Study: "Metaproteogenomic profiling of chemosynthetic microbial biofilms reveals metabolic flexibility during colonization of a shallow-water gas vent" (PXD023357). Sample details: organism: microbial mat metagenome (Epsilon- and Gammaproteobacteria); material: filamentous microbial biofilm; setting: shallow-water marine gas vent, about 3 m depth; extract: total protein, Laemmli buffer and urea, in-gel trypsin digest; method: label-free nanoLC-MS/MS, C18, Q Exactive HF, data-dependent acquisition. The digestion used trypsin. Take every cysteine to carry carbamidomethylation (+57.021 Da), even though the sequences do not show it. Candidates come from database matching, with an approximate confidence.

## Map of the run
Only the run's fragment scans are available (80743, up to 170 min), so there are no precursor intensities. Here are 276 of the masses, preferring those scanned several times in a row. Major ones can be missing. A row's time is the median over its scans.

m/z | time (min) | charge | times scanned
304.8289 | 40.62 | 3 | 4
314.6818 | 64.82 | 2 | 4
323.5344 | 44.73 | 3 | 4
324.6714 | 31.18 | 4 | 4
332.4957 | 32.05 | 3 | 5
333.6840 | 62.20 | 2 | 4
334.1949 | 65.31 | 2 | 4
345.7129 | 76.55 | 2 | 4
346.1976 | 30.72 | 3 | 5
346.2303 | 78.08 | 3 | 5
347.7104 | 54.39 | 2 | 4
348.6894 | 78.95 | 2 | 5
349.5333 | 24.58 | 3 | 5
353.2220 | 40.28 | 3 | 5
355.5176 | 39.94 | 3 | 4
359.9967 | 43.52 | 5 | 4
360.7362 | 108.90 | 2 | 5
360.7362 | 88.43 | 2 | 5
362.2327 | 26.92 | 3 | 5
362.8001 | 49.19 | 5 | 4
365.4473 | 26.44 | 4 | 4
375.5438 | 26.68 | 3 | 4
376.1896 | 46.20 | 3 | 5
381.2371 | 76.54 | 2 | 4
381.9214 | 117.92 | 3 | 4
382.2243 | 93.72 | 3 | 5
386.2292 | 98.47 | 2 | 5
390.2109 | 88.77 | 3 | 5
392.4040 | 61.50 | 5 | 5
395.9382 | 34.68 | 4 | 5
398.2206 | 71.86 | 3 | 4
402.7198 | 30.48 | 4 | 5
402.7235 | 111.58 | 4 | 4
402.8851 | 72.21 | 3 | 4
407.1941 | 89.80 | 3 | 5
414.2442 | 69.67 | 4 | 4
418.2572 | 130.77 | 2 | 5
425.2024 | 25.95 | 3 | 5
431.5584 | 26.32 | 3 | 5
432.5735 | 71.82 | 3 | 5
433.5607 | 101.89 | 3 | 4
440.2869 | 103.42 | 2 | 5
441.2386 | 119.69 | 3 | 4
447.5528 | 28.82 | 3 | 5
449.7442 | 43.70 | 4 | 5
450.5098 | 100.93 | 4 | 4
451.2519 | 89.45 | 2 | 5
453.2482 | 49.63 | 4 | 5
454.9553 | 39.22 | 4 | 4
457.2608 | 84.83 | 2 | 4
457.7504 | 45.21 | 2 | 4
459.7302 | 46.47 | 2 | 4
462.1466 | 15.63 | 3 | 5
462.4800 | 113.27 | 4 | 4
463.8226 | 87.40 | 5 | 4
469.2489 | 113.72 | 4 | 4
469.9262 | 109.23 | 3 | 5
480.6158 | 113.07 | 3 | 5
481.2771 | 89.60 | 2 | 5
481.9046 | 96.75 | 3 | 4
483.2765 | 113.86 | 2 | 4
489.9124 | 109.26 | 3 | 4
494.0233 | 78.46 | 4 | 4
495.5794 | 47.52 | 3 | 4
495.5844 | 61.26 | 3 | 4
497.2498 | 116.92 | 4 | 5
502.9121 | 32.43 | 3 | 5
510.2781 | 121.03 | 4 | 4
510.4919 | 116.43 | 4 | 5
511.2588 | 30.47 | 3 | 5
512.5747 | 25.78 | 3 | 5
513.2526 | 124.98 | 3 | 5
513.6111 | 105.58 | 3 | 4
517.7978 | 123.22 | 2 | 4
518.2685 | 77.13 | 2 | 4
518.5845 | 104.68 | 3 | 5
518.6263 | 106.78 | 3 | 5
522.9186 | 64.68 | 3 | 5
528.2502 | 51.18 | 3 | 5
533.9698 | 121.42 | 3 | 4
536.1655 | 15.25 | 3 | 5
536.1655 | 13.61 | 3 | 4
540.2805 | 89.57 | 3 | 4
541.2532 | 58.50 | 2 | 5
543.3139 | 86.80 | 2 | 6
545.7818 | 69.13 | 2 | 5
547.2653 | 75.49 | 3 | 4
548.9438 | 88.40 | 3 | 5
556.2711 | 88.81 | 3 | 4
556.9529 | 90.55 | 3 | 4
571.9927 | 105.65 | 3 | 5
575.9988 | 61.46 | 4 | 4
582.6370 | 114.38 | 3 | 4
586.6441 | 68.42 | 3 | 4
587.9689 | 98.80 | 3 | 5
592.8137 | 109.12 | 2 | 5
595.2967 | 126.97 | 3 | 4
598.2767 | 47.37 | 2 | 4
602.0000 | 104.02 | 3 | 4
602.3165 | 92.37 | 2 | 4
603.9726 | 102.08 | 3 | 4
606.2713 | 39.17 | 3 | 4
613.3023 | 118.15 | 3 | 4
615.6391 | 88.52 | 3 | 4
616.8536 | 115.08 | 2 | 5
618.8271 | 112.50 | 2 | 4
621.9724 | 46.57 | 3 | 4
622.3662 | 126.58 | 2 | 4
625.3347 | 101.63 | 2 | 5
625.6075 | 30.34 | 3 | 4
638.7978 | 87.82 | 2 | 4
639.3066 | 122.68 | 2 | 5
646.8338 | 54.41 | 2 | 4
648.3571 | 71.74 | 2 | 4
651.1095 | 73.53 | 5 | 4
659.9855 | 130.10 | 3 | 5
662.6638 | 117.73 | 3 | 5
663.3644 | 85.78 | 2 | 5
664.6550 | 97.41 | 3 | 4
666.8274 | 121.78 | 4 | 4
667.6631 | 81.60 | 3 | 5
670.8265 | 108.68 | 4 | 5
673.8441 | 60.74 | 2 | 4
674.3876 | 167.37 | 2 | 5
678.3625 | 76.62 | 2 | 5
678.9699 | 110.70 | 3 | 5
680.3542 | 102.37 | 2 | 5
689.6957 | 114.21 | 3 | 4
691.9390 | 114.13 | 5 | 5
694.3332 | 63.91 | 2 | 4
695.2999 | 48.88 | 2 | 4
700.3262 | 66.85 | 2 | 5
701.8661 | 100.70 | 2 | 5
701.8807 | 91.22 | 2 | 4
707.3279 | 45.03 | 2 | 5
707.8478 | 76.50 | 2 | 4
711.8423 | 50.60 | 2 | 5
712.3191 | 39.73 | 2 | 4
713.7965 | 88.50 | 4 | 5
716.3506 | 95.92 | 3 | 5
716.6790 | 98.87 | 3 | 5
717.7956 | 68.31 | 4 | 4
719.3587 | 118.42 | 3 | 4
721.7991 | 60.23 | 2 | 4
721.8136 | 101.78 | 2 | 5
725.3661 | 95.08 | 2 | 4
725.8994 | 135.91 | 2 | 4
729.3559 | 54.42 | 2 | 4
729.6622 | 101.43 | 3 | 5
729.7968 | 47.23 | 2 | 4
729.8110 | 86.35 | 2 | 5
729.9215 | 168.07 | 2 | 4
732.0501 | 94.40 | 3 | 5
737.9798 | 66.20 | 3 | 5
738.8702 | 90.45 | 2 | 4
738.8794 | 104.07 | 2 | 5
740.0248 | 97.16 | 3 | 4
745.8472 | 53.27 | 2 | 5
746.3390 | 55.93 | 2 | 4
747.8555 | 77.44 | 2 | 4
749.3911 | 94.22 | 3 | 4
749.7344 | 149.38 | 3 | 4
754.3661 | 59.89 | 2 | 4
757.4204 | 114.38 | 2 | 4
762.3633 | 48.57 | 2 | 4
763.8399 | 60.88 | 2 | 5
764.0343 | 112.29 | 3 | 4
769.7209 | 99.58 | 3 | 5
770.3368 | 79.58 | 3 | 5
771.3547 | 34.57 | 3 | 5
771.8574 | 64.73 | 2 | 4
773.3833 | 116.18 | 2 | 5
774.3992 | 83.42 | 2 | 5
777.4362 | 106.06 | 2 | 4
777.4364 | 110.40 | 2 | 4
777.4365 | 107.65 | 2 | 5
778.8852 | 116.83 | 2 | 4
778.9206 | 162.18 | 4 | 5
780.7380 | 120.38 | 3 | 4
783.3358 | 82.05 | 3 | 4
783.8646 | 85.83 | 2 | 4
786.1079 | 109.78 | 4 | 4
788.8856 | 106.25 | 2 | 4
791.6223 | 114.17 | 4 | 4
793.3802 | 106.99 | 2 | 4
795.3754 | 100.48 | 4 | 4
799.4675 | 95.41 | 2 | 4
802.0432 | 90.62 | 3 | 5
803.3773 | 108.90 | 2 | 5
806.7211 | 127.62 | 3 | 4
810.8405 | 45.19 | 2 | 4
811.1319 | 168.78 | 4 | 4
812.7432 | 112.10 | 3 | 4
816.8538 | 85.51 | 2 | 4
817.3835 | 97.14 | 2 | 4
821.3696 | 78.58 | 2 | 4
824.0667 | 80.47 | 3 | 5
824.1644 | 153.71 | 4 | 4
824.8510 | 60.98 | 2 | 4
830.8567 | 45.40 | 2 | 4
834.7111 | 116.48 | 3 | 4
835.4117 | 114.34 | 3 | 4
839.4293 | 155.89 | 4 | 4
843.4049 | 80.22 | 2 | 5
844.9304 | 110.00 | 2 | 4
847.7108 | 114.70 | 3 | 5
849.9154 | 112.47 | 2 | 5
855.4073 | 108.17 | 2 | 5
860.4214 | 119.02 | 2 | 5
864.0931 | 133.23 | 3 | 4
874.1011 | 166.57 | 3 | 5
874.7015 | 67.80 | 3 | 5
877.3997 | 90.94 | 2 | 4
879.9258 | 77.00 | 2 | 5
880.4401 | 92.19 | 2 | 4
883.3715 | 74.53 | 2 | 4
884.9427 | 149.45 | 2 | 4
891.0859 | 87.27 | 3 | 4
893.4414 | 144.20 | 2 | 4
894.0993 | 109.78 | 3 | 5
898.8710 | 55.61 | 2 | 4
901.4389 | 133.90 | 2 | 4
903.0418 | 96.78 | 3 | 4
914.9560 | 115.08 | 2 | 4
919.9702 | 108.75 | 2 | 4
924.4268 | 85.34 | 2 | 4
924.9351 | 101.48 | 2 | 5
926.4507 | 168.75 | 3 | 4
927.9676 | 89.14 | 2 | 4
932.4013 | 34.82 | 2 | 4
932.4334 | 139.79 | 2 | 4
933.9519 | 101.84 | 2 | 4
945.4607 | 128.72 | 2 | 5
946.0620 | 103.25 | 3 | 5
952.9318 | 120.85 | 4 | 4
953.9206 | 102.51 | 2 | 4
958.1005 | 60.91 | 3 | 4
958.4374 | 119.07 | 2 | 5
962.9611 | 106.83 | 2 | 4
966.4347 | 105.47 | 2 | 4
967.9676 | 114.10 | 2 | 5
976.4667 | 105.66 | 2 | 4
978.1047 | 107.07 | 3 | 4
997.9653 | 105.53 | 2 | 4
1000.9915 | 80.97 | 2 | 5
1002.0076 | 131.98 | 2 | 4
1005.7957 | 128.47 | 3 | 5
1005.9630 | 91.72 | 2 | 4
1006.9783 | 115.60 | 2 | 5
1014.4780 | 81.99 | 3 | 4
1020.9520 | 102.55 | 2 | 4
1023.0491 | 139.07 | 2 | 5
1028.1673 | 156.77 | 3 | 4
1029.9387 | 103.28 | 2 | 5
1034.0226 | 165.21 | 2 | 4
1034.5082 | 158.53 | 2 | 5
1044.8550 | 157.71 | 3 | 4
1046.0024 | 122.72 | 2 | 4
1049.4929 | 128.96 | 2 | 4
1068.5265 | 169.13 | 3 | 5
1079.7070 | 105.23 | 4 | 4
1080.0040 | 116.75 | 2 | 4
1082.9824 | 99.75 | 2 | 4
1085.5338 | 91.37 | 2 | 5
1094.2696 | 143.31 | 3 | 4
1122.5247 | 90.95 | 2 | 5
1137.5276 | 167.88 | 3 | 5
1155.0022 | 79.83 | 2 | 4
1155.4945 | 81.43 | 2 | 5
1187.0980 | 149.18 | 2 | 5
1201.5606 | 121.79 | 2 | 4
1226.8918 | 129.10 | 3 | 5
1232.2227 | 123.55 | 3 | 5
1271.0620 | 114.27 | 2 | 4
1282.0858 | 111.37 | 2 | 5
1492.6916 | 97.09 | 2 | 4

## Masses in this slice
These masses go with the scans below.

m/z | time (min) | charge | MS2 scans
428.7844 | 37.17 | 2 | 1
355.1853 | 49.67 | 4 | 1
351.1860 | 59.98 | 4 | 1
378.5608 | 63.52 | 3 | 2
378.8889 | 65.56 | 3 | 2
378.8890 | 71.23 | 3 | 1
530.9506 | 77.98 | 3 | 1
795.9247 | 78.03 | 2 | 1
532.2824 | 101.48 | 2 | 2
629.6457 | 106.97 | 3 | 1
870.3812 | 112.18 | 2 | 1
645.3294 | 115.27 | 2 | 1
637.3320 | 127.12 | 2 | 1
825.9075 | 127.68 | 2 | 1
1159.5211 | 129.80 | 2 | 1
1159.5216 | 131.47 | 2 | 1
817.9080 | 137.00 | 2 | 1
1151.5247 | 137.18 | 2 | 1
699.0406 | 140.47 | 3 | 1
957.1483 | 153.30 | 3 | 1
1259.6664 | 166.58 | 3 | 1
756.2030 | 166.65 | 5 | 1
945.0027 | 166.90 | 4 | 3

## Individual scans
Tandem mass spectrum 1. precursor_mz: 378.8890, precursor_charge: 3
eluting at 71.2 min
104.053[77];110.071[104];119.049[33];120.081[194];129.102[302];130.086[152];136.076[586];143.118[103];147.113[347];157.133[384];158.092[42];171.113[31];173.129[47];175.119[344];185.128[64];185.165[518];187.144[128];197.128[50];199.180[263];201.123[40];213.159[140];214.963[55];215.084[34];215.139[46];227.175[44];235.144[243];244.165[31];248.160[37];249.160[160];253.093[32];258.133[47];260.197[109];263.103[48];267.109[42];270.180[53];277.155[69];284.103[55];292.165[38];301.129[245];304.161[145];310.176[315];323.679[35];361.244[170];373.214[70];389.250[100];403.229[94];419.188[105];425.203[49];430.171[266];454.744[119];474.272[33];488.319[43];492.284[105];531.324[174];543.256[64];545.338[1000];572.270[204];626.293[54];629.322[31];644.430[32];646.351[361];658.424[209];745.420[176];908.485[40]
Candidate sequences: {"IIYVN(+0.98)KLDR": "very strong"}
Marked peaks:
175.12  y(1)
403.23  y(3)
531.32  y(4)
646.35  y(5)
323.68  y(5)(2+)
745.42  y(6)
373.21  y(6)(2+)
908.49  y(7)
454.74  y(7)(2+)
227.18  b(2)
158.09  y(1)-17
629.32  y(5)-17
199.18  a(2)
136.08  imm. Y

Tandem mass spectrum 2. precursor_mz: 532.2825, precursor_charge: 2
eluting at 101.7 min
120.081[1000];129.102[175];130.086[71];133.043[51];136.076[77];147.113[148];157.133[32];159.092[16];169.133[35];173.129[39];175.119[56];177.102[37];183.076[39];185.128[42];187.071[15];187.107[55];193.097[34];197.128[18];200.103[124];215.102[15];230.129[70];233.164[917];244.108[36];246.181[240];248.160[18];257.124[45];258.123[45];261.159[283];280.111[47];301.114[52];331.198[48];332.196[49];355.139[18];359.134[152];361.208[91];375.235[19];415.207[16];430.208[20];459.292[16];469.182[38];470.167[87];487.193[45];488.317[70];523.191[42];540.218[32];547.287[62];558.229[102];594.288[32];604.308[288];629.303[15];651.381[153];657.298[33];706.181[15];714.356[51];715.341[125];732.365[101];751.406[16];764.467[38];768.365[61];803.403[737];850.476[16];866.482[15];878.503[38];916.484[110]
Candidate sequences: {"FIAQGWDVK": "weak", "FLAQGWDVK": "weak"}
These differ only by I and L, which have the same mass.
Marked peaks under the best match:
147.11  y(1)
246.18  y(2)
361.21  y(3)
547.29  y(4)
604.31  y(5)
732.37  y(6)
803.40  y(7)
916.48  y(8)
261.16  b(2)
332.20  b(3)
129.10  y(1)-18
130.09  y(1)-17
714.36  y(6)-18
715.34  y(6)-17
233.16  a(2)
157.13  internal-IA-28
185.13  internal-IA
187.11  internal-DV-28
200.10  internal-AQ
215.10  internal-DV
244.11  internal-GW
257.12  internal-AQG
359.13  internal-GWD
487.19  internal-QGWD
120.08  imm. F
159.09  imm. W

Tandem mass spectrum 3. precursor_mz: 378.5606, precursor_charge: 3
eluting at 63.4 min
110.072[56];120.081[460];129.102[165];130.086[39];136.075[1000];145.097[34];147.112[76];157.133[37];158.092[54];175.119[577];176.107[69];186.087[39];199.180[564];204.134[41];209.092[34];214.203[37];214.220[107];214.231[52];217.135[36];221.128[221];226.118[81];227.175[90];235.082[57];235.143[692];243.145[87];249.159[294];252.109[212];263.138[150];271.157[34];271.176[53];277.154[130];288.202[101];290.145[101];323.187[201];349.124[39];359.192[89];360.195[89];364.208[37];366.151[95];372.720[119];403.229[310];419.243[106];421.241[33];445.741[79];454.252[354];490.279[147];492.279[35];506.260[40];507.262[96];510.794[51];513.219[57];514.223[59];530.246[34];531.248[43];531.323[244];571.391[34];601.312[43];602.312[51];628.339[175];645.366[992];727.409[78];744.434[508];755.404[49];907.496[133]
Relative to scan 1, the neutral mass is about 0.99 Da lighter. The peaks in common include that scan's b(2), y(1), y(3) and y(4). Moved by the same mass, divided by the ion's charge: that scan's y(5) to 645.37, y(5)(2+) to 323.19, y(6) to 744.43, y(6)(2+) to 372.72, y(7) to 907.50.
Candidate sequences: {"IIYVNKLDR": "very strong"}
Marked peaks:
175.12  y(1)
290.15  y(2)
403.23  y(3)
531.32  y(4)
645.37  y(5)
323.19  y(5)(2+)
744.43  y(6)
372.72  y(6)(2+)
907.50  y(7)
454.25  y(7)(2+)
510.79  y(8)(2+)
227.18  b(2)
158.09  y(1)-17
628.34  y(5)-17
727.41  y(6)-17
364.21  y(6)-17(2+)
445.74  y(7)-17(2+)
199.18  a(2)
235.14  internal-YV-28
243.15  internal-NK
249.16  internal-IY-28
263.14  internal-YV
277.15  internal-IY
136.08  imm. Y

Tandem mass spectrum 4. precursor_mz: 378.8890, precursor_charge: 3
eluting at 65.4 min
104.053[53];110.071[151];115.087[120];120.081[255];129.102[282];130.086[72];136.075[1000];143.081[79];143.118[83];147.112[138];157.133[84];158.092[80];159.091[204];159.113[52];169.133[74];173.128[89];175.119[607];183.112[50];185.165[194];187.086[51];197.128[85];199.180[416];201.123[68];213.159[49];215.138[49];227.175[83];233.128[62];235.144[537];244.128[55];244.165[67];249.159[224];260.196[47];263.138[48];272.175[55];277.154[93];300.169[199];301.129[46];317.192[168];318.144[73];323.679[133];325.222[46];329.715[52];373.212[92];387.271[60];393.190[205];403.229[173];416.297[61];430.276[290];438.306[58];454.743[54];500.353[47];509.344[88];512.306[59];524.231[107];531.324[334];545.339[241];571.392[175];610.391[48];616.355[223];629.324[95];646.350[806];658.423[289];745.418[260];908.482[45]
The same precursor as scan 1, but 6 min earlier. The peaks in common include that scan's y(3), y(4), y(5), y(5)(2+), y(6), y(6)(2+), y(7) and y(7)(2+).
Candidate sequences: {"IIYVN(+0.98)KLDR": "very strong"}
Marked peaks:
175.12  y(1)
403.23  y(3)
531.32  y(4)
646.35  y(5)
323.68  y(5)(2+)
745.42  y(6)
373.21  y(6)(2+)
908.48  y(7)
454.74  y(7)(2+)
227.18  b(2)
158.09  y(1)-17
629.32  y(5)-17
199.18  a(2)
235.14  internal-YV-28
244.13  internal-N(+0.98)K
249.16  internal-IY-28
263.14  internal-YV
277.15  internal-IY
136.08  imm. Y

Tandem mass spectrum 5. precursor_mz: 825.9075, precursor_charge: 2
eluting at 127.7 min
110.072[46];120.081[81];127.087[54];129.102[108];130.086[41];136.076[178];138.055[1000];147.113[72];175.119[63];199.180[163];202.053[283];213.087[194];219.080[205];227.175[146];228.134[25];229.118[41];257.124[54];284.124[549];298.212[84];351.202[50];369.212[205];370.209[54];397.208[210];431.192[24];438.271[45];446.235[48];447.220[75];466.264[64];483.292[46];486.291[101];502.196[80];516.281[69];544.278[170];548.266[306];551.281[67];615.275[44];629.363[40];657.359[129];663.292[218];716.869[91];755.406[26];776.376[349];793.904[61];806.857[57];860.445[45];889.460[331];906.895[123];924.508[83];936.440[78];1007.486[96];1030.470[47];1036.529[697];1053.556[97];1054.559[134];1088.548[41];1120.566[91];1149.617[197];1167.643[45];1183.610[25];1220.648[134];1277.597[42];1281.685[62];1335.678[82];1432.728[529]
Candidate sequences: {"AM(+15.99)PDAIFIIDTGNEK": "very strong"}
Marked peaks:
147.11  y(1)
447.22  y(4)
548.27  y(5)
663.29  y(6)
776.38  y(7)
889.46  y(8)
1036.53  y(9)
1149.62  y(10)
1220.65  y(11)
1335.68  y(12)
1432.73  y(13)
716.87  y(13)(2+)
219.08  b(2)
502.20  b(5)
615.28  b(6)
129.10  y(1)-18
130.09  y(1)-17
551.28  b(6)-64
793.90  parent-64(2+)
284.12  internal-PDA
397.21  internal-PDAI
544.28  internal-PDAIF
657.36  internal-PDAIFI
120.08  imm. F

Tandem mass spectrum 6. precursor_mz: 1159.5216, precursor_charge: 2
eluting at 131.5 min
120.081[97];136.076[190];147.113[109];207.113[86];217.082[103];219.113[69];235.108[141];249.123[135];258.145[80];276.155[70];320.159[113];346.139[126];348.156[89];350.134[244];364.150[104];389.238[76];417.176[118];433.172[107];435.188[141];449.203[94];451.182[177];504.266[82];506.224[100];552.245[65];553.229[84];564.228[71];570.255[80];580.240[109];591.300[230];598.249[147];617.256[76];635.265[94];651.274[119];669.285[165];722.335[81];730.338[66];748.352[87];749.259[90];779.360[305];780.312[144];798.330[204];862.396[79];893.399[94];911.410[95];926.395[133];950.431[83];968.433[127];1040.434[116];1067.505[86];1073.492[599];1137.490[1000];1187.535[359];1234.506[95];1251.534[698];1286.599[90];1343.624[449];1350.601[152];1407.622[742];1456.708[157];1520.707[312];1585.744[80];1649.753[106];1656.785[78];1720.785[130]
Candidate sequences: {"YADTFT(+27.99)ALGVNPNM(+15.99)GMSDLEK": "weak", "YADTFAT(+27.99)LGVNPNM(+15.99)GMSDLEK": "weak"}
The order of two neighbouring residues is in doubt.
Marked peaks under the best match:
147.11  y(1)
276.16  y(2)
389.24  y(3)
504.27  y(4)
591.30  y(5)
722.34  y(6)
779.36  y(7)
926.40  y(8)
1040.43  y(9)
1137.49  y(10)
1251.53  y(11)
1350.60  y(12)
1407.62  y(13)
1520.71  y(14)
1720.79  y(16)
235.11  b(2)
350.13  b(3)
451.18  b(4)
598.25  b(5)
798.33  b(7)
911.41  b(8)
968.43  b(9)
1067.51  b(10)
258.15  y(2)-18
862.40  y(8)-64
1073.49  y(10)-64
1187.54  y(11)-64
1234.51  y(11)-17
1286.60  y(12)-64
1343.62  y(13)-64
1456.71  y(14)-64
1656.79  y(16)-64
433.17  b(4)-18
580.24  b(5)-18
780.31  b(7)-18
893.40  b(8)-18
950.43  b(9)-18
207.11  a(2)
570.26  a(5)
217.08  internal-DT
249.12  internal-TF
346.14  internal-DTF-18
348.16  internal-FT(+27.99)A
364.15  internal-DTF
435.19  internal-ADTF
449.20  internal-TFT(+27.99)A
120.08  imm. F
136.08  imm. Y

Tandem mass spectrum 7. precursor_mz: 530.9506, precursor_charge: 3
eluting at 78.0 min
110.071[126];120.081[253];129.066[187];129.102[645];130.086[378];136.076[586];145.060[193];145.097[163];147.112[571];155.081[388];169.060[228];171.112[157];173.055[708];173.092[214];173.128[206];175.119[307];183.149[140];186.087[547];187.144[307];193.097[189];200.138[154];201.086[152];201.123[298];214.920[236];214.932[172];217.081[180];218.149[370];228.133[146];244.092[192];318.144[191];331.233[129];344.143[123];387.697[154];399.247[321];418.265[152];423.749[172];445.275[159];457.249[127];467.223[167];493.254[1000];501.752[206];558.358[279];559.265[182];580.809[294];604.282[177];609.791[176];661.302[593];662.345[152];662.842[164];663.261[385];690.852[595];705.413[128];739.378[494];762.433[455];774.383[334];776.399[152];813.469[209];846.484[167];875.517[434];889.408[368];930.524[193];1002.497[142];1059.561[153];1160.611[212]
Candidate sequences: {"IPGYTEDEKLNIAK": "very strong"}
Marked peaks:
147.11  y(1)
218.15  y(2)
331.23  y(3)
445.28  y(4)
558.36  y(5)
930.52  y(8)
1059.56  y(9)
1160.61  y(10)
580.81  y(10)(2+)
662.35  y(11)(2+)
690.85  y(12)(2+)
739.38  y(13)(2+)
493.25  y(13)(3+)
129.10  y(1)-18
130.09  y(1)-17
200.14  y(2)-18
201.12  y(2)-17
399.25  y(7)-18(2+)
457.25  y(8)-17(2+)
183.15  a(2)
318.14  internal-PGY
663.26  internal-PGYTED
136.08  imm. Y
662.84  y(11)(2+) M+1
Another precursor seems to contribute: DGAETDLDLGHYER [z=3] - b(2) 173.06, y(1) 175.12, b(3) 244.09, y(3) 467.22, y(4) 604.28, y(5) 661.30, y(6) 774.38, y(7) 889.41, y(8) 1002.50

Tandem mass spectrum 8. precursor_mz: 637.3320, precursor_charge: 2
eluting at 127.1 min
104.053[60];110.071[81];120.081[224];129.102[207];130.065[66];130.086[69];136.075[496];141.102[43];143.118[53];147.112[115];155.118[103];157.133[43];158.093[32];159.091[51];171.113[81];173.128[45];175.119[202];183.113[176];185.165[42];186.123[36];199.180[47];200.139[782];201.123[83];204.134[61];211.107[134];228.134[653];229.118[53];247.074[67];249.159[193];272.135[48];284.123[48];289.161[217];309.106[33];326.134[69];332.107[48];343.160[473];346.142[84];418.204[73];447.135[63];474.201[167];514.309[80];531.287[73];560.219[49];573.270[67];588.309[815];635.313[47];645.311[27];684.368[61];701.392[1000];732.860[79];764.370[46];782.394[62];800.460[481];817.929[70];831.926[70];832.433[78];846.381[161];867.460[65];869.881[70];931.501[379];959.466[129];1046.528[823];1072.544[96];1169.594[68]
Candidate sequences: {"NLDMVLGLENR": "very strong"}
Marked peaks:
175.12  y(1)
289.16  y(2)
418.20  y(3)
531.29  y(4)
588.31  y(5)
701.39  y(6)
800.46  y(7)
931.50  y(8)
1046.53  y(9)
228.13  b(2)
343.16  b(3)
474.20  b(4)
573.27  b(5)
158.09  y(1)-17
272.14  y(2)-17
684.37  y(6)-17
211.11  b(2)-17
326.13  b(3)-17
200.14  a(2)
143.12  internal-LG-28
171.11  internal-LG
201.12  internal-LD-28
229.12  internal-LD
247.07  internal-DM
346.14  internal-DMV
104.05  imm. M

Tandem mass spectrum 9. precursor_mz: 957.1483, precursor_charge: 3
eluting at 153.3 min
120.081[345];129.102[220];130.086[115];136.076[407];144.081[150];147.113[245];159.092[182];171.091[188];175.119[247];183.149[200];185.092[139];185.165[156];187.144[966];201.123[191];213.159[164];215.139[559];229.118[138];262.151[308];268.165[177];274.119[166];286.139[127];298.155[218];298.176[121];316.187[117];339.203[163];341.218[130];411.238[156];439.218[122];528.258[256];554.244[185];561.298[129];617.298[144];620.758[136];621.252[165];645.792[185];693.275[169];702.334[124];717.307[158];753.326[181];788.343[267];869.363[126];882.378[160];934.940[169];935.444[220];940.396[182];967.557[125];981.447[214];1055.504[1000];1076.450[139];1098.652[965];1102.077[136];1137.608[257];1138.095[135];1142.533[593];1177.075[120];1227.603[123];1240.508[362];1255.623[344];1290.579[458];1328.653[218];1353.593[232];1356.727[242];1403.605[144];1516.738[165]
Candidate sequences: {"YIN(+0.98)TTSGALSYDILVLSPGIAYDYEK with an M+2 precursor": "strong"}
Marked peaks:
147.11  y(1)
439.22  y(3)
554.24  y(4)
717.31  y(5)
788.34  y(6)
1055.50  y(9)
528.26  y(9)(2+)
1142.53  y(10)
1255.62  y(11)
129.10  y(1)-18
130.09  y(1)-17
268.17  internal-PGI
298.18  internal-LSP
339.20  internal-PGIA
136.08  imm. Y

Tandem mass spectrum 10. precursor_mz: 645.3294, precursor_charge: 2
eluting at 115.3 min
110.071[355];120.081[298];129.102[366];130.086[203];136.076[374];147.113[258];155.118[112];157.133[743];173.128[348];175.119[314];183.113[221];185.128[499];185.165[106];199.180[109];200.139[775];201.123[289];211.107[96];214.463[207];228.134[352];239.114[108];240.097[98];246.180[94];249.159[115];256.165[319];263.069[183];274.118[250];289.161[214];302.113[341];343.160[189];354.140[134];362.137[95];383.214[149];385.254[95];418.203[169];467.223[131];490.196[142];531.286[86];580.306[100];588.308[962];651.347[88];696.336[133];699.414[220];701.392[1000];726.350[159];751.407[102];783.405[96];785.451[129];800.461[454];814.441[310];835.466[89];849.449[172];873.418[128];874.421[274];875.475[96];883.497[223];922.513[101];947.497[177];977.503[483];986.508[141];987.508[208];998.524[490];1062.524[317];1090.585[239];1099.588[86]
Relative to scan 8, this peptide measures about 15.99 Da heavier. Shared peaks include that scan's b(3), y(1), y(2), y(3), y(4), y(5), y(6) and y(7). Moved by the same mass: that scan's b(4) to 490.20, y(8) to 947.50, y(9) to 1062.52.
Candidate sequences: {"NLDM(+15.99)VLGLENR": "very strong"}
Marked peaks:
175.12  y(1)
289.16  y(2)
418.20  y(3)
531.29  y(4)
588.31  y(5)
701.39  y(6)
800.46  y(7)
947.50  y(8)
1062.52  y(9)
228.13  b(2)
343.16  b(3)
490.20  b(4)
883.50  y(8)-64
998.52  y(9)-64
211.11  b(2)-17
200.14  a(2)
362.14  internal-DM(+15.99)V

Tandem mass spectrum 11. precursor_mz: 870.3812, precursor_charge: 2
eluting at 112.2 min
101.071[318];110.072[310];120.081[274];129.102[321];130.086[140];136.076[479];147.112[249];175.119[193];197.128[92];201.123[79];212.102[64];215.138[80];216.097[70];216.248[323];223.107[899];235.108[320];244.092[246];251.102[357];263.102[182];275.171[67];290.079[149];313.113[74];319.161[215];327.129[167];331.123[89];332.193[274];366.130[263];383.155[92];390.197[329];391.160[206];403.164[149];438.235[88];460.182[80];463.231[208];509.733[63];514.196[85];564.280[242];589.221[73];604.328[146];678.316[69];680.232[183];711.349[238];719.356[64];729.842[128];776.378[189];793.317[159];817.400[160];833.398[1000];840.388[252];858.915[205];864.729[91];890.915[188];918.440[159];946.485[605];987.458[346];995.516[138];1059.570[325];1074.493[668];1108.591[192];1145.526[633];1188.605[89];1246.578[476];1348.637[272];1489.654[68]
Candidate sequences: {"SYDQTASFEFTMGQK": "very strong"}
Marked peaks:
147.11  y(1)
275.17  y(2)
332.19  y(3)
463.23  y(4)
564.28  y(5)
711.35  y(6)
840.39  y(7)
987.46  y(8)
1074.49  y(9)
1145.53  y(10)
1246.58  y(11)
1489.65  y(13)
251.10  b(2)
366.13  b(3)
129.10  y(1)-18
130.09  y(1)-17
223.11  a(2)
216.10  internal-DQ-28
235.11  internal-SF
244.09  internal-DQ
101.07  imm. Q
120.08  imm. F
136.08  imm. Y

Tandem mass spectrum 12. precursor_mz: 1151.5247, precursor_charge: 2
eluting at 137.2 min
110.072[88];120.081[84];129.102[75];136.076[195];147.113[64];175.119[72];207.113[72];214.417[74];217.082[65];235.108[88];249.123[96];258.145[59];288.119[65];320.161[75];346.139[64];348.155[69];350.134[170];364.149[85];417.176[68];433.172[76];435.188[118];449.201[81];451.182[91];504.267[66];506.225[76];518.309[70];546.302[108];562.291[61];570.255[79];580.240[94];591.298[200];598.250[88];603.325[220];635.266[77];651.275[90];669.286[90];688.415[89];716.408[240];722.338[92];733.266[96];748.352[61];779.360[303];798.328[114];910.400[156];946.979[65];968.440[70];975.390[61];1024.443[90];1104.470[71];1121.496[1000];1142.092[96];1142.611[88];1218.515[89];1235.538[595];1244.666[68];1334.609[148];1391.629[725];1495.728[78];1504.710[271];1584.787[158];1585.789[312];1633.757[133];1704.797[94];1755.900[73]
Candidate sequences: {"YADTFT(+27.99)ALGVNPNMGMSDLEK": "weak", "YADTFAT(+27.99)LGVNPNMGMSDLEK": "weak"}
The order of two neighbouring residues is in doubt.
Marked peaks under the best match:
147.11  y(1)
504.27  y(4)
591.30  y(5)
722.34  y(6)
779.36  y(7)
910.40  y(8)
1024.44  y(9)
1121.50  y(10)
1235.54  y(11)
1334.61  y(12)
1391.63  y(13)
1504.71  y(14)
1704.80  y(16)
235.11  b(2)
350.13  b(3)
451.18  b(4)
598.25  b(5)
798.33  b(7)
968.44  b(9)
129.10  y(1)-18
258.15  y(2)-18
1104.47  y(10)-17
1218.52  y(11)-17
433.17  b(4)-18
580.24  b(5)-18
207.11  a(2)
570.26  a(5)
217.08  internal-DT
249.12  internal-TF
288.12  internal-ADT
346.14  internal-DTF-18
348.16  internal-FT(+27.99)A
364.15  internal-DTF
435.19  internal-ADTF
449.20  internal-TFT(+27.99)A
120.08  imm. F
136.08  imm. Y

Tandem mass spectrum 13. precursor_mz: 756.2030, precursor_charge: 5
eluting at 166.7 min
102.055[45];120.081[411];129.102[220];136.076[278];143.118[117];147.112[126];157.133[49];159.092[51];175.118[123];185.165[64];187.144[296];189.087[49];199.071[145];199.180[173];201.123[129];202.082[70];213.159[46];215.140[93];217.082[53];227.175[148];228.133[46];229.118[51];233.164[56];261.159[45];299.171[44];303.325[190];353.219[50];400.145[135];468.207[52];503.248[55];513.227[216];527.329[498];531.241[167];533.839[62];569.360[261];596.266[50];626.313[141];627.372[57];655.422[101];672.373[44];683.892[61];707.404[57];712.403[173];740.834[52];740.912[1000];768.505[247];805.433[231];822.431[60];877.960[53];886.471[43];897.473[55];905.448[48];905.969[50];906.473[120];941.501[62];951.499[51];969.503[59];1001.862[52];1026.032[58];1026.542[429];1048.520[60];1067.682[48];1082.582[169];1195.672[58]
Candidate sequences: {"ESSNIILFIDEIHTIIGAGGSEGGNDAANILKPALAR": "strong"}
Marked peaks:
175.12  y(1)
527.33  y(5)
655.42  y(6)
768.51  y(7)
533.84  y(10)(2+)
569.36  y(11)(2+)
683.89  y(13)(2+)
712.40  y(14)(2+)
740.91  y(15)(2+)
805.43  y(16)(2+)
905.97  y(19)(2+)
1026.54  y(22)(2+)
217.08  b(2)
531.24  b(5)
199.07  b(2)-18
400.15  b(4)-18
513.23  b(5)-18
626.31  b(6)-18
886.47  b(8)-18
102.06  a(1)
189.09  a(2)
503.25  a(5)
187.14  internal-TI-28
199.18  internal-II-28
201.12  internal-ID-28
202.08  internal-SN
215.14  internal-TI
227.18  internal-II
228.13  internal-NI
229.12  internal-ID
233.16  internal-LF-28
261.16  internal-LF
299.17  internal-ANI
353.22  internal-PALA
120.08  imm. F

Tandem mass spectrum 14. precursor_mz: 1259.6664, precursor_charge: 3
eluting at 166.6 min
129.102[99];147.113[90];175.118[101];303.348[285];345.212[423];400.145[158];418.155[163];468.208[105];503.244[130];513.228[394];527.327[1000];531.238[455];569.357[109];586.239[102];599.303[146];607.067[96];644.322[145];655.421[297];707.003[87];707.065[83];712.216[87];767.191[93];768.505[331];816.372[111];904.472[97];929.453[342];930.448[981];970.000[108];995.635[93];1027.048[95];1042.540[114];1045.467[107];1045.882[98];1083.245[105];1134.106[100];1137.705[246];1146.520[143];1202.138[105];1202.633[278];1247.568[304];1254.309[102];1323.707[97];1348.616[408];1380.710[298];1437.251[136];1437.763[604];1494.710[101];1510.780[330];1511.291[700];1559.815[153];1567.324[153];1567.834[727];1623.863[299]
The same neutral mass as scan 13, in a different charge state and at about the same time. Recurring here: scan 13's b(5), y(1), y(5), y(6), y(7) and y(11)(2+).
Candidate sequences: {"ESSNIILFIDEIHTIIGAGGSEGGNDAANILKPALAR": "strong"}
Marked peaks:
175.12  y(1)
527.33  y(5)
655.42  y(6)
768.51  y(7)
995.64  y(9)
1137.71  y(11)
569.36  y(11)(2+)
970.00  y(21)(2+)
1202.14  y(25)(2+)
1380.71  y(28)(2+)
1437.25  y(29)(2+)
1510.78  y(30)(2+)
1567.32  y(31)(2+)
1623.86  y(32)(2+)
418.16  b(4)
531.24  b(5)
644.32  b(6)
904.47  b(8)
400.15  b(4)-18
513.23  b(5)-18
503.24  a(5)
1202.63  y(25)(2+) M+1
1511.29  y(30)(2+) M+1

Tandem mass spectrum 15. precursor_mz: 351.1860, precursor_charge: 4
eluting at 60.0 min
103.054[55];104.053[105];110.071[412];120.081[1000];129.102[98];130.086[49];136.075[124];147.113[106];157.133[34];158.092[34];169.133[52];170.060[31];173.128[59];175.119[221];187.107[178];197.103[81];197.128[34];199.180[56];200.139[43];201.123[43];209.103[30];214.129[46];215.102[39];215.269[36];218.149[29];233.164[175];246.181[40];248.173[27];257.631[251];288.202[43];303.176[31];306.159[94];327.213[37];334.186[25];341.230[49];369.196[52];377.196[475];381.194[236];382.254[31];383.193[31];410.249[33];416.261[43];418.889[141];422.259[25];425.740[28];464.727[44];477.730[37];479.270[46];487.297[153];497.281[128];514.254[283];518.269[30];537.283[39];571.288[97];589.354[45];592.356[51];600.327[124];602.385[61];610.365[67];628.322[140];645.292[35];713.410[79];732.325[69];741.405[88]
Candidate sequences: {"FIGRPVSMHAMR": "very strong"}
Marked peaks:
175.12  y(1)
306.16  y(2)
377.20  y(3)
514.25  y(4)
257.63  y(4)(2+)
645.29  y(5)
732.33  y(6)
464.73  y(8)(2+)
571.29  y(10)(2+)
381.19  y(10)(3+)
418.89  y(11)(3+)
158.09  y(1)-17
233.16  a(2)
169.13  internal-PV-28
187.11  internal-VS
197.13  internal-PV
209.10  internal-HA
214.13  internal-GR
327.21  internal-IGR
410.25  internal-GRPV
104.05  imm. M
110.07  imm. H
120.08  imm. F

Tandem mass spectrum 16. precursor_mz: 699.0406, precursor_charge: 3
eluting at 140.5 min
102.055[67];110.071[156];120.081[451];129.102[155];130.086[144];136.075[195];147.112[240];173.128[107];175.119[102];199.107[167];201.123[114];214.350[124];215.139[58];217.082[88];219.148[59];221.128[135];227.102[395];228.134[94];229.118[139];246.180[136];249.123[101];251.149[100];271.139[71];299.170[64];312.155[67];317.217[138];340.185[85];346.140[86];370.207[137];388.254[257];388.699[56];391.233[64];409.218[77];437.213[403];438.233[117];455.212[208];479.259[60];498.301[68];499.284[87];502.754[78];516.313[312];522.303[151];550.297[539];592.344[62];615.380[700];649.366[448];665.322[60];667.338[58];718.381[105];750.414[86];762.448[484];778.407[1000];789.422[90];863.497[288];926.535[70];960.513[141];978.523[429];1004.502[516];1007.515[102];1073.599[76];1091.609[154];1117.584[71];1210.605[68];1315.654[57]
Candidate sequences: {"GEIHIVEPELDTFVQAAVK": "very strong"}
Marked peaks:
147.11  y(1)
246.18  y(2)
317.22  y(3)
388.25  y(4)
516.31  y(5)
615.38  y(6)
762.45  y(7)
863.50  y(8)
978.52  y(9)
1091.61  y(10)
437.21  b(4)
550.30  b(5)
649.37  b(6)
778.41  b(7)
438.23  b(8)(2+)
1004.50  b(9)
502.75  b(9)(2+)
1117.58  b(10)
667.34  b(12)(2+)
129.10  y(1)-18
130.09  y(1)-17
499.28  y(5)-17
960.51  y(9)-18
1073.60  y(10)-18
1315.65  b(12)-18
409.22  a(4)
522.30  a(5)
750.41  a(7)
199.11  internal-EP-28
201.12  internal-VE-28
217.08  internal-DT
221.13  internal-TF-28
227.10  internal-EP
228.13  internal-VQ
229.12  internal-VE
249.12  internal-TF
251.15  internal-IH
271.14  internal-QAA
299.17  internal-VQA
340.19  internal-PEL
370.21  internal-VQAA
455.21  internal-VEPE
479.26  internal-HIVE
102.06  imm. E
110.07  imm. H
120.08  imm. F

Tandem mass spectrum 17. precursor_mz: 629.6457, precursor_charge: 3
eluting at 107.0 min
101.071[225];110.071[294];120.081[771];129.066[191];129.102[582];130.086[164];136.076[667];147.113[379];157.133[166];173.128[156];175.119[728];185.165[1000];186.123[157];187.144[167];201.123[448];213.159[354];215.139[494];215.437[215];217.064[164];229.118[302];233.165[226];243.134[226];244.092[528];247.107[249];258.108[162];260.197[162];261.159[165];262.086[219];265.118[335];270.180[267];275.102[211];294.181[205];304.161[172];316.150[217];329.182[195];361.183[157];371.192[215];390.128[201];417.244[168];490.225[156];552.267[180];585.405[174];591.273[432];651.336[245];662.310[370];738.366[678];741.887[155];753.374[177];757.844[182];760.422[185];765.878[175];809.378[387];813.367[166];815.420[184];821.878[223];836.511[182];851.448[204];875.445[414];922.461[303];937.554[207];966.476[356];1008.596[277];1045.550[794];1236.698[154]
Candidate sequences: {"AGDIVGDHTVLFATEGER": "very strong"}
Marked peaks:
175.12  y(1)
304.16  y(2)
361.18  y(3)
490.23  y(4)
591.27  y(5)
662.31  y(6)
809.38  y(7)
922.46  y(8)
765.88  y(14)(2+)
129.07  b(2)
244.09  b(3)
101.07  a(2)
270.18  internal-IVG
110.07  imm. H
120.08  imm. F

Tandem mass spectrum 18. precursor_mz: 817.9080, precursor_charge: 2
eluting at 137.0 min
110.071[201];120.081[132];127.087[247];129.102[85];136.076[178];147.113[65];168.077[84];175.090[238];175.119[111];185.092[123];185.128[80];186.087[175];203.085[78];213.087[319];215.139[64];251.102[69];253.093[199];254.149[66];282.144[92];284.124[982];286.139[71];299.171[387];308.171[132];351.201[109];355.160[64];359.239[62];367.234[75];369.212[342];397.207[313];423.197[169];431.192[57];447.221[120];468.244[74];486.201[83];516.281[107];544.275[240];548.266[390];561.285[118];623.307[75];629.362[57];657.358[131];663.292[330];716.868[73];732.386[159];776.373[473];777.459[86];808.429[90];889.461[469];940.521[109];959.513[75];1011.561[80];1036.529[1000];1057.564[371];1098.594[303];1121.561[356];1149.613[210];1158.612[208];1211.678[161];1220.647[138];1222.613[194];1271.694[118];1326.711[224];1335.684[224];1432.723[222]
Relative to scan 5, this peptide measures about 16.00 Da lighter. Recurring here: that scan's y(7), y(8), y(9), y(10), y(11), y(12), y(13) and y(13)(2+). Shifted by that mass: scan 5's b(2) to 203.09, b(5) to 486.20.
Candidate sequences: {"AMPDAIFIIDTGNEK": "very strong"}
Marked peaks:
147.11  y(1)
447.22  y(4)
548.27  y(5)
663.29  y(6)
776.37  y(7)
889.46  y(8)
1036.53  y(9)
1149.61  y(10)
1220.65  y(11)
1335.68  y(12)
1432.72  y(13)
716.87  y(13)(2+)
203.09  b(2)
486.20  b(5)
129.10  y(1)-18
175.09  a(2)
284.12  internal-PDA
397.21  internal-PDAI
544.28  internal-PDAIF
657.36  internal-PDAIFI
120.08  imm. F

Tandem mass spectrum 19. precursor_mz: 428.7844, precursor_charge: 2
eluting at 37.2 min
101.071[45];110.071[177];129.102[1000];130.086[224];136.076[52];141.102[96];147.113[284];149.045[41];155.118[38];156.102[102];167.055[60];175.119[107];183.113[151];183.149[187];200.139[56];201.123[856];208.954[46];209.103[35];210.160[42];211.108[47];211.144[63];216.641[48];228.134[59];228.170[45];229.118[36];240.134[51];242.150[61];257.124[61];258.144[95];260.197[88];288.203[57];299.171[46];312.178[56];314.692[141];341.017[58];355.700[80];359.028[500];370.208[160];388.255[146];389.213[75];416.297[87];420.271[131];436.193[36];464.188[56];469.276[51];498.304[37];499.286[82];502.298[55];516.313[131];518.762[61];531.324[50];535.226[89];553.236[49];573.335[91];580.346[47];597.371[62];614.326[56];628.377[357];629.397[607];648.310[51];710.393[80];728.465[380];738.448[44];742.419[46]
Candidate sequences: {"KVIQGALK": "very strong"}
Marked peaks:
147.11  y(1)
260.20  y(2)
388.26  y(4)
516.31  y(5)
629.40  y(6)
728.47  y(7)
228.17  b(2)
597.37  b(6)
129.10  y(1)-18
130.09  y(1)-17
499.29  y(5)-17
210.16  b(2)-18
211.14  b(2)-17
580.35  b(6)-17
420.27  parent-17(2+)
242.15  internal-GAL
257.12  internal-QGA
299.17  internal-IQG
370.21  internal-IQGA
101.07  imm. Q

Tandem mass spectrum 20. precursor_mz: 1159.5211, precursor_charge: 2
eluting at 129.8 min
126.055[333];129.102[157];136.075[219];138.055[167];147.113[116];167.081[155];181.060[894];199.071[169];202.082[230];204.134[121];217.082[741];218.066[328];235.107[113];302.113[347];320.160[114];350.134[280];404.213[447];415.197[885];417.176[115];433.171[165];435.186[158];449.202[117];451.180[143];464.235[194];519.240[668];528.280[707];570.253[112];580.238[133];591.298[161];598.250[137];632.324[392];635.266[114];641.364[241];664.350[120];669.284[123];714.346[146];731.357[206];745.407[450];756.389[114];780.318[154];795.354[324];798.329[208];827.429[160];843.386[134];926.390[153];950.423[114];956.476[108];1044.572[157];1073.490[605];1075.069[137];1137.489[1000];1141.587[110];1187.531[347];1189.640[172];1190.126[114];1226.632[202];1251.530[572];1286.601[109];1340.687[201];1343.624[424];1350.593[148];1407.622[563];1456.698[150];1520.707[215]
Candidate sequences: {"YADTFT(+27.99)ALGVNPNMGM(+15.99)SDLEK": "strong"}
Marked peaks:
147.11  y(1)
591.30  y(5)
795.35  y(7)
926.39  y(8)
1137.49  y(10)
1251.53  y(11)
1350.59  y(12)
1407.62  y(13)
1520.71  y(14)
235.11  b(2)
350.13  b(3)
451.18  b(4)
598.25  b(5)
798.33  b(7)
129.10  y(1)-18
731.36  y(7)-64
1073.49  y(10)-64
1187.53  y(11)-64
1286.60  y(12)-64
1343.62  y(13)-64
1456.70  y(14)-64
433.17  b(4)-18
580.24  b(5)-18
780.32  b(7)-18
950.42  b(9)-18
570.25  a(5)
435.19  internal-ADTF
449.20  internal-TFT(+27.99)A
136.08  imm. Y

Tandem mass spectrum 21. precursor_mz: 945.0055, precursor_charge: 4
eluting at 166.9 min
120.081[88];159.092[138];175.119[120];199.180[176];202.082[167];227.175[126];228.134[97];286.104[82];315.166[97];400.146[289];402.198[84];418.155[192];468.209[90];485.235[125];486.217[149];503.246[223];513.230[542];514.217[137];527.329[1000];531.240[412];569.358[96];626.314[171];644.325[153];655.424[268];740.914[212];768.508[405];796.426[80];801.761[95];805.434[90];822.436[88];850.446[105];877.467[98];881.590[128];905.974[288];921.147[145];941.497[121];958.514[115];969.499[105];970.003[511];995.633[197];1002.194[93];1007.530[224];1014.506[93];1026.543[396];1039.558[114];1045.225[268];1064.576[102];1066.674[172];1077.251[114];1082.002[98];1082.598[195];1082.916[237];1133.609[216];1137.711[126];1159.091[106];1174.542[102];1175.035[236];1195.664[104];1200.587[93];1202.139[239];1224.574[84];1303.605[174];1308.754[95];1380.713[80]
Same neutral mass as scan 13, in a different charge state and at about the same time. Recurring here: scan 13's y(5), y(6), y(7), y(11)(2+), y(15)(2+), y(16)(2+), y(19)(2+) and y(22)(2+).
Candidate sequences: {"ESSNIILFIDEIHTIIGAGGSEGGNDAANILKPALAR": "very strong"}
Marked peaks:
175.12  y(1)
527.33  y(5)
655.42  y(6)
768.51  y(7)
881.59  y(8)
995.63  y(9)
1066.67  y(10)
1137.71  y(11)
569.36  y(11)(2+)
740.91  y(15)(2+)
805.43  y(16)(2+)
877.47  y(18)(2+)
905.97  y(19)(2+)
941.50  y(20)(2+)
970.00  y(21)(2+)
1026.54  y(22)(2+)
1133.61  y(24)(2+)
1202.14  y(25)(2+)
801.76  y(25)(3+)
1380.71  y(28)(2+)
958.51  y(29)(3+)
1007.53  y(30)(3+)
1045.23  y(31)(3+)
1082.92  y(32)(3+)
418.16  b(4)
531.24  b(5)
644.33  b(6)
796.43  y(16)-18(2+)
286.10  b(3)-18
400.15  b(4)-18
513.23  b(5)-18
514.22  b(5)-17
626.31  b(6)-18
503.25  a(5)
199.18  internal-II-28
202.08  internal-SN
227.18  internal-II
228.13  internal-NI
315.17  internal-SNI
402.20  internal-SSNI
120.08  imm. F

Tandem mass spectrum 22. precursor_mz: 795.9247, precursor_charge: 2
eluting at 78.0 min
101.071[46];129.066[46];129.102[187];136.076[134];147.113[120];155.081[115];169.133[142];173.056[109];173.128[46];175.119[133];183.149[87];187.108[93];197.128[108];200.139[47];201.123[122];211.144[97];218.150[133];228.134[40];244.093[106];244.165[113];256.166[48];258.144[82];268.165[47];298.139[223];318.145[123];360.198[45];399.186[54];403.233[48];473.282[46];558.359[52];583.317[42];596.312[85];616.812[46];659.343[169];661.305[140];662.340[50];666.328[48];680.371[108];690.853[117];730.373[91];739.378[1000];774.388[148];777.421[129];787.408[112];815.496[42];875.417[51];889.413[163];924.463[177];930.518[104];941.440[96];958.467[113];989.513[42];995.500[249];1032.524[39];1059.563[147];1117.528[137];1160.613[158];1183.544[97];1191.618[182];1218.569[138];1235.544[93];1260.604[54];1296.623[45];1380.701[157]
Same neutral mass as scan 7, at another charge and at about the same time. Recurring here: scan 7's y(2), y(5), y(8), y(9), y(10), y(11)(2+), y(12)(2+) and y(13)(2+).
Candidate sequences: {"IPGYTEDEKLNIAK": "very strong"}
Marked peaks:
147.11  y(1)
218.15  y(2)
558.36  y(5)
815.50  y(7)
930.52  y(8)
1059.56  y(9)
1160.61  y(10)
662.34  y(11)(2+)
1380.70  y(12)
690.85  y(12)(2+)
739.38  y(13)(2+)
211.14  b(2)
268.17  b(3)
1260.60  b(11)
129.10  y(1)-18
200.14  y(2)-18
201.12  y(2)-17
730.37  y(13)-18(2+)
183.15  a(2)
787.41  parent-17(2+)
318.15  internal-PGY
136.08  imm. Y
Another precursor seems to contribute: DGAETDLDLGHYER [z=2] - b(2) 173.06, y(1) 175.12, b(3) 244.09, y(5) 661.31, y(6) 774.39, y(7) 889.41, y(9) 1117.53, y(10) 1218.57

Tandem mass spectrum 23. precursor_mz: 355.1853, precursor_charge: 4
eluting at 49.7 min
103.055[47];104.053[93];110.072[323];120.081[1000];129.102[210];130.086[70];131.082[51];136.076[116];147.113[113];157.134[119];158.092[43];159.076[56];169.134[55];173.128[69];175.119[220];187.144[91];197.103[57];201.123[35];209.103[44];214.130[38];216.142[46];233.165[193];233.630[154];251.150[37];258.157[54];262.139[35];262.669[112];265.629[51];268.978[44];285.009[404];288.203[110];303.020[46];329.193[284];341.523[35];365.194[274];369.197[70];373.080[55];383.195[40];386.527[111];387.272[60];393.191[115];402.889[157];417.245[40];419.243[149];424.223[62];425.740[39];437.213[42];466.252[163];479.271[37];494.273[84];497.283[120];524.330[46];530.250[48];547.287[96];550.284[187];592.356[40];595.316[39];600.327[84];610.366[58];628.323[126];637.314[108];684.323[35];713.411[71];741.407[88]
Relative to scan 15, this peptide measures about 16.00 Da heavier. Recurring here: that scan's y(1). Shifted by that mass, divided by the ion's charge: that scan's y(3) to 393.19, y(4) to 530.25, y(4)(2+) to 265.63, y(10)(3+) to 386.53, y(11)(3+) to 424.22.
Candidate sequences: {"FIGRPVSMHAM(+15.99)R": "strong"}
Marked peaks:
175.12  y(1)
393.19  y(3)
530.25  y(4)
265.63  y(4)(2+)
386.53  y(10)(3+)
424.22  y(11)(3+)
158.09  y(1)-17
258.16  y(2)-64
329.19  y(3)-64
466.25  y(4)-64
233.63  y(4)-64(2+)
684.32  y(6)-64
233.17  a(2)
104.05  imm. M
110.07  imm. H
120.08  imm. F

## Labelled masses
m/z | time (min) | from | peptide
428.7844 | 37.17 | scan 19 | KVIQGALK
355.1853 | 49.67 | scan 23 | FIGRPVSMHAM(+15.99)R
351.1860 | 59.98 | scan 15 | FIGRPVSMHAMR
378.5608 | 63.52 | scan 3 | IIYVNKLDR
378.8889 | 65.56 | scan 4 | IIYVN(+0.98)KLDR
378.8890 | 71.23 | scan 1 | IIYVN(+0.98)KLDR
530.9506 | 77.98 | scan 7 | IPGYTEDEKLNIAK
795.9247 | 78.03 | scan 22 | IPGYTEDEKLNIAK
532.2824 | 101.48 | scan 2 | FIAQGWDVK (I or L uncertain)
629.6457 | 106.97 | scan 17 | AGDIVGDHTVLFATEGER
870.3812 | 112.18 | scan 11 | SYDQTASFEFTMGQK
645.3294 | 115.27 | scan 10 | NLDM(+15.99)VLGLENR
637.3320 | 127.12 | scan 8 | NLDMVLGLENR
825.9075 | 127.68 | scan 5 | AM(+15.99)PDAIFIIDTGNEK
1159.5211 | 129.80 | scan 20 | YADTFT(+27.99)ALGVNPNMGM(+15.99)SDLEK
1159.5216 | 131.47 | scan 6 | YADTFT(+27.99)ALGVNPNM(+15.99)GMSDLEK (only a guess)
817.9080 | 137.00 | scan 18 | AMPDAIFIIDTGNEK
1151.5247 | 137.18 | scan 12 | YADTFT(+27.99)ALGVNPNMGMSDLEK (only a guess)
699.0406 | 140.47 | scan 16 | GEIHIVEPELDTFVQAAVK
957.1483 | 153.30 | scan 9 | YIN(+0.98)TTSGALSYDILVLSPGIAYDYEK with an M+2 precursor
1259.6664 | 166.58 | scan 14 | ESSNIILFIDEIHTIIGAGGSEGGNDAANILKPALAR
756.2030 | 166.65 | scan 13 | ESSNIILFIDEIHTIIGAGGSEGGNDAANILKPALAR
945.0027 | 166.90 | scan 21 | ESSNIILFIDEIHTIIGAGGSEGGNDAANILKPALAR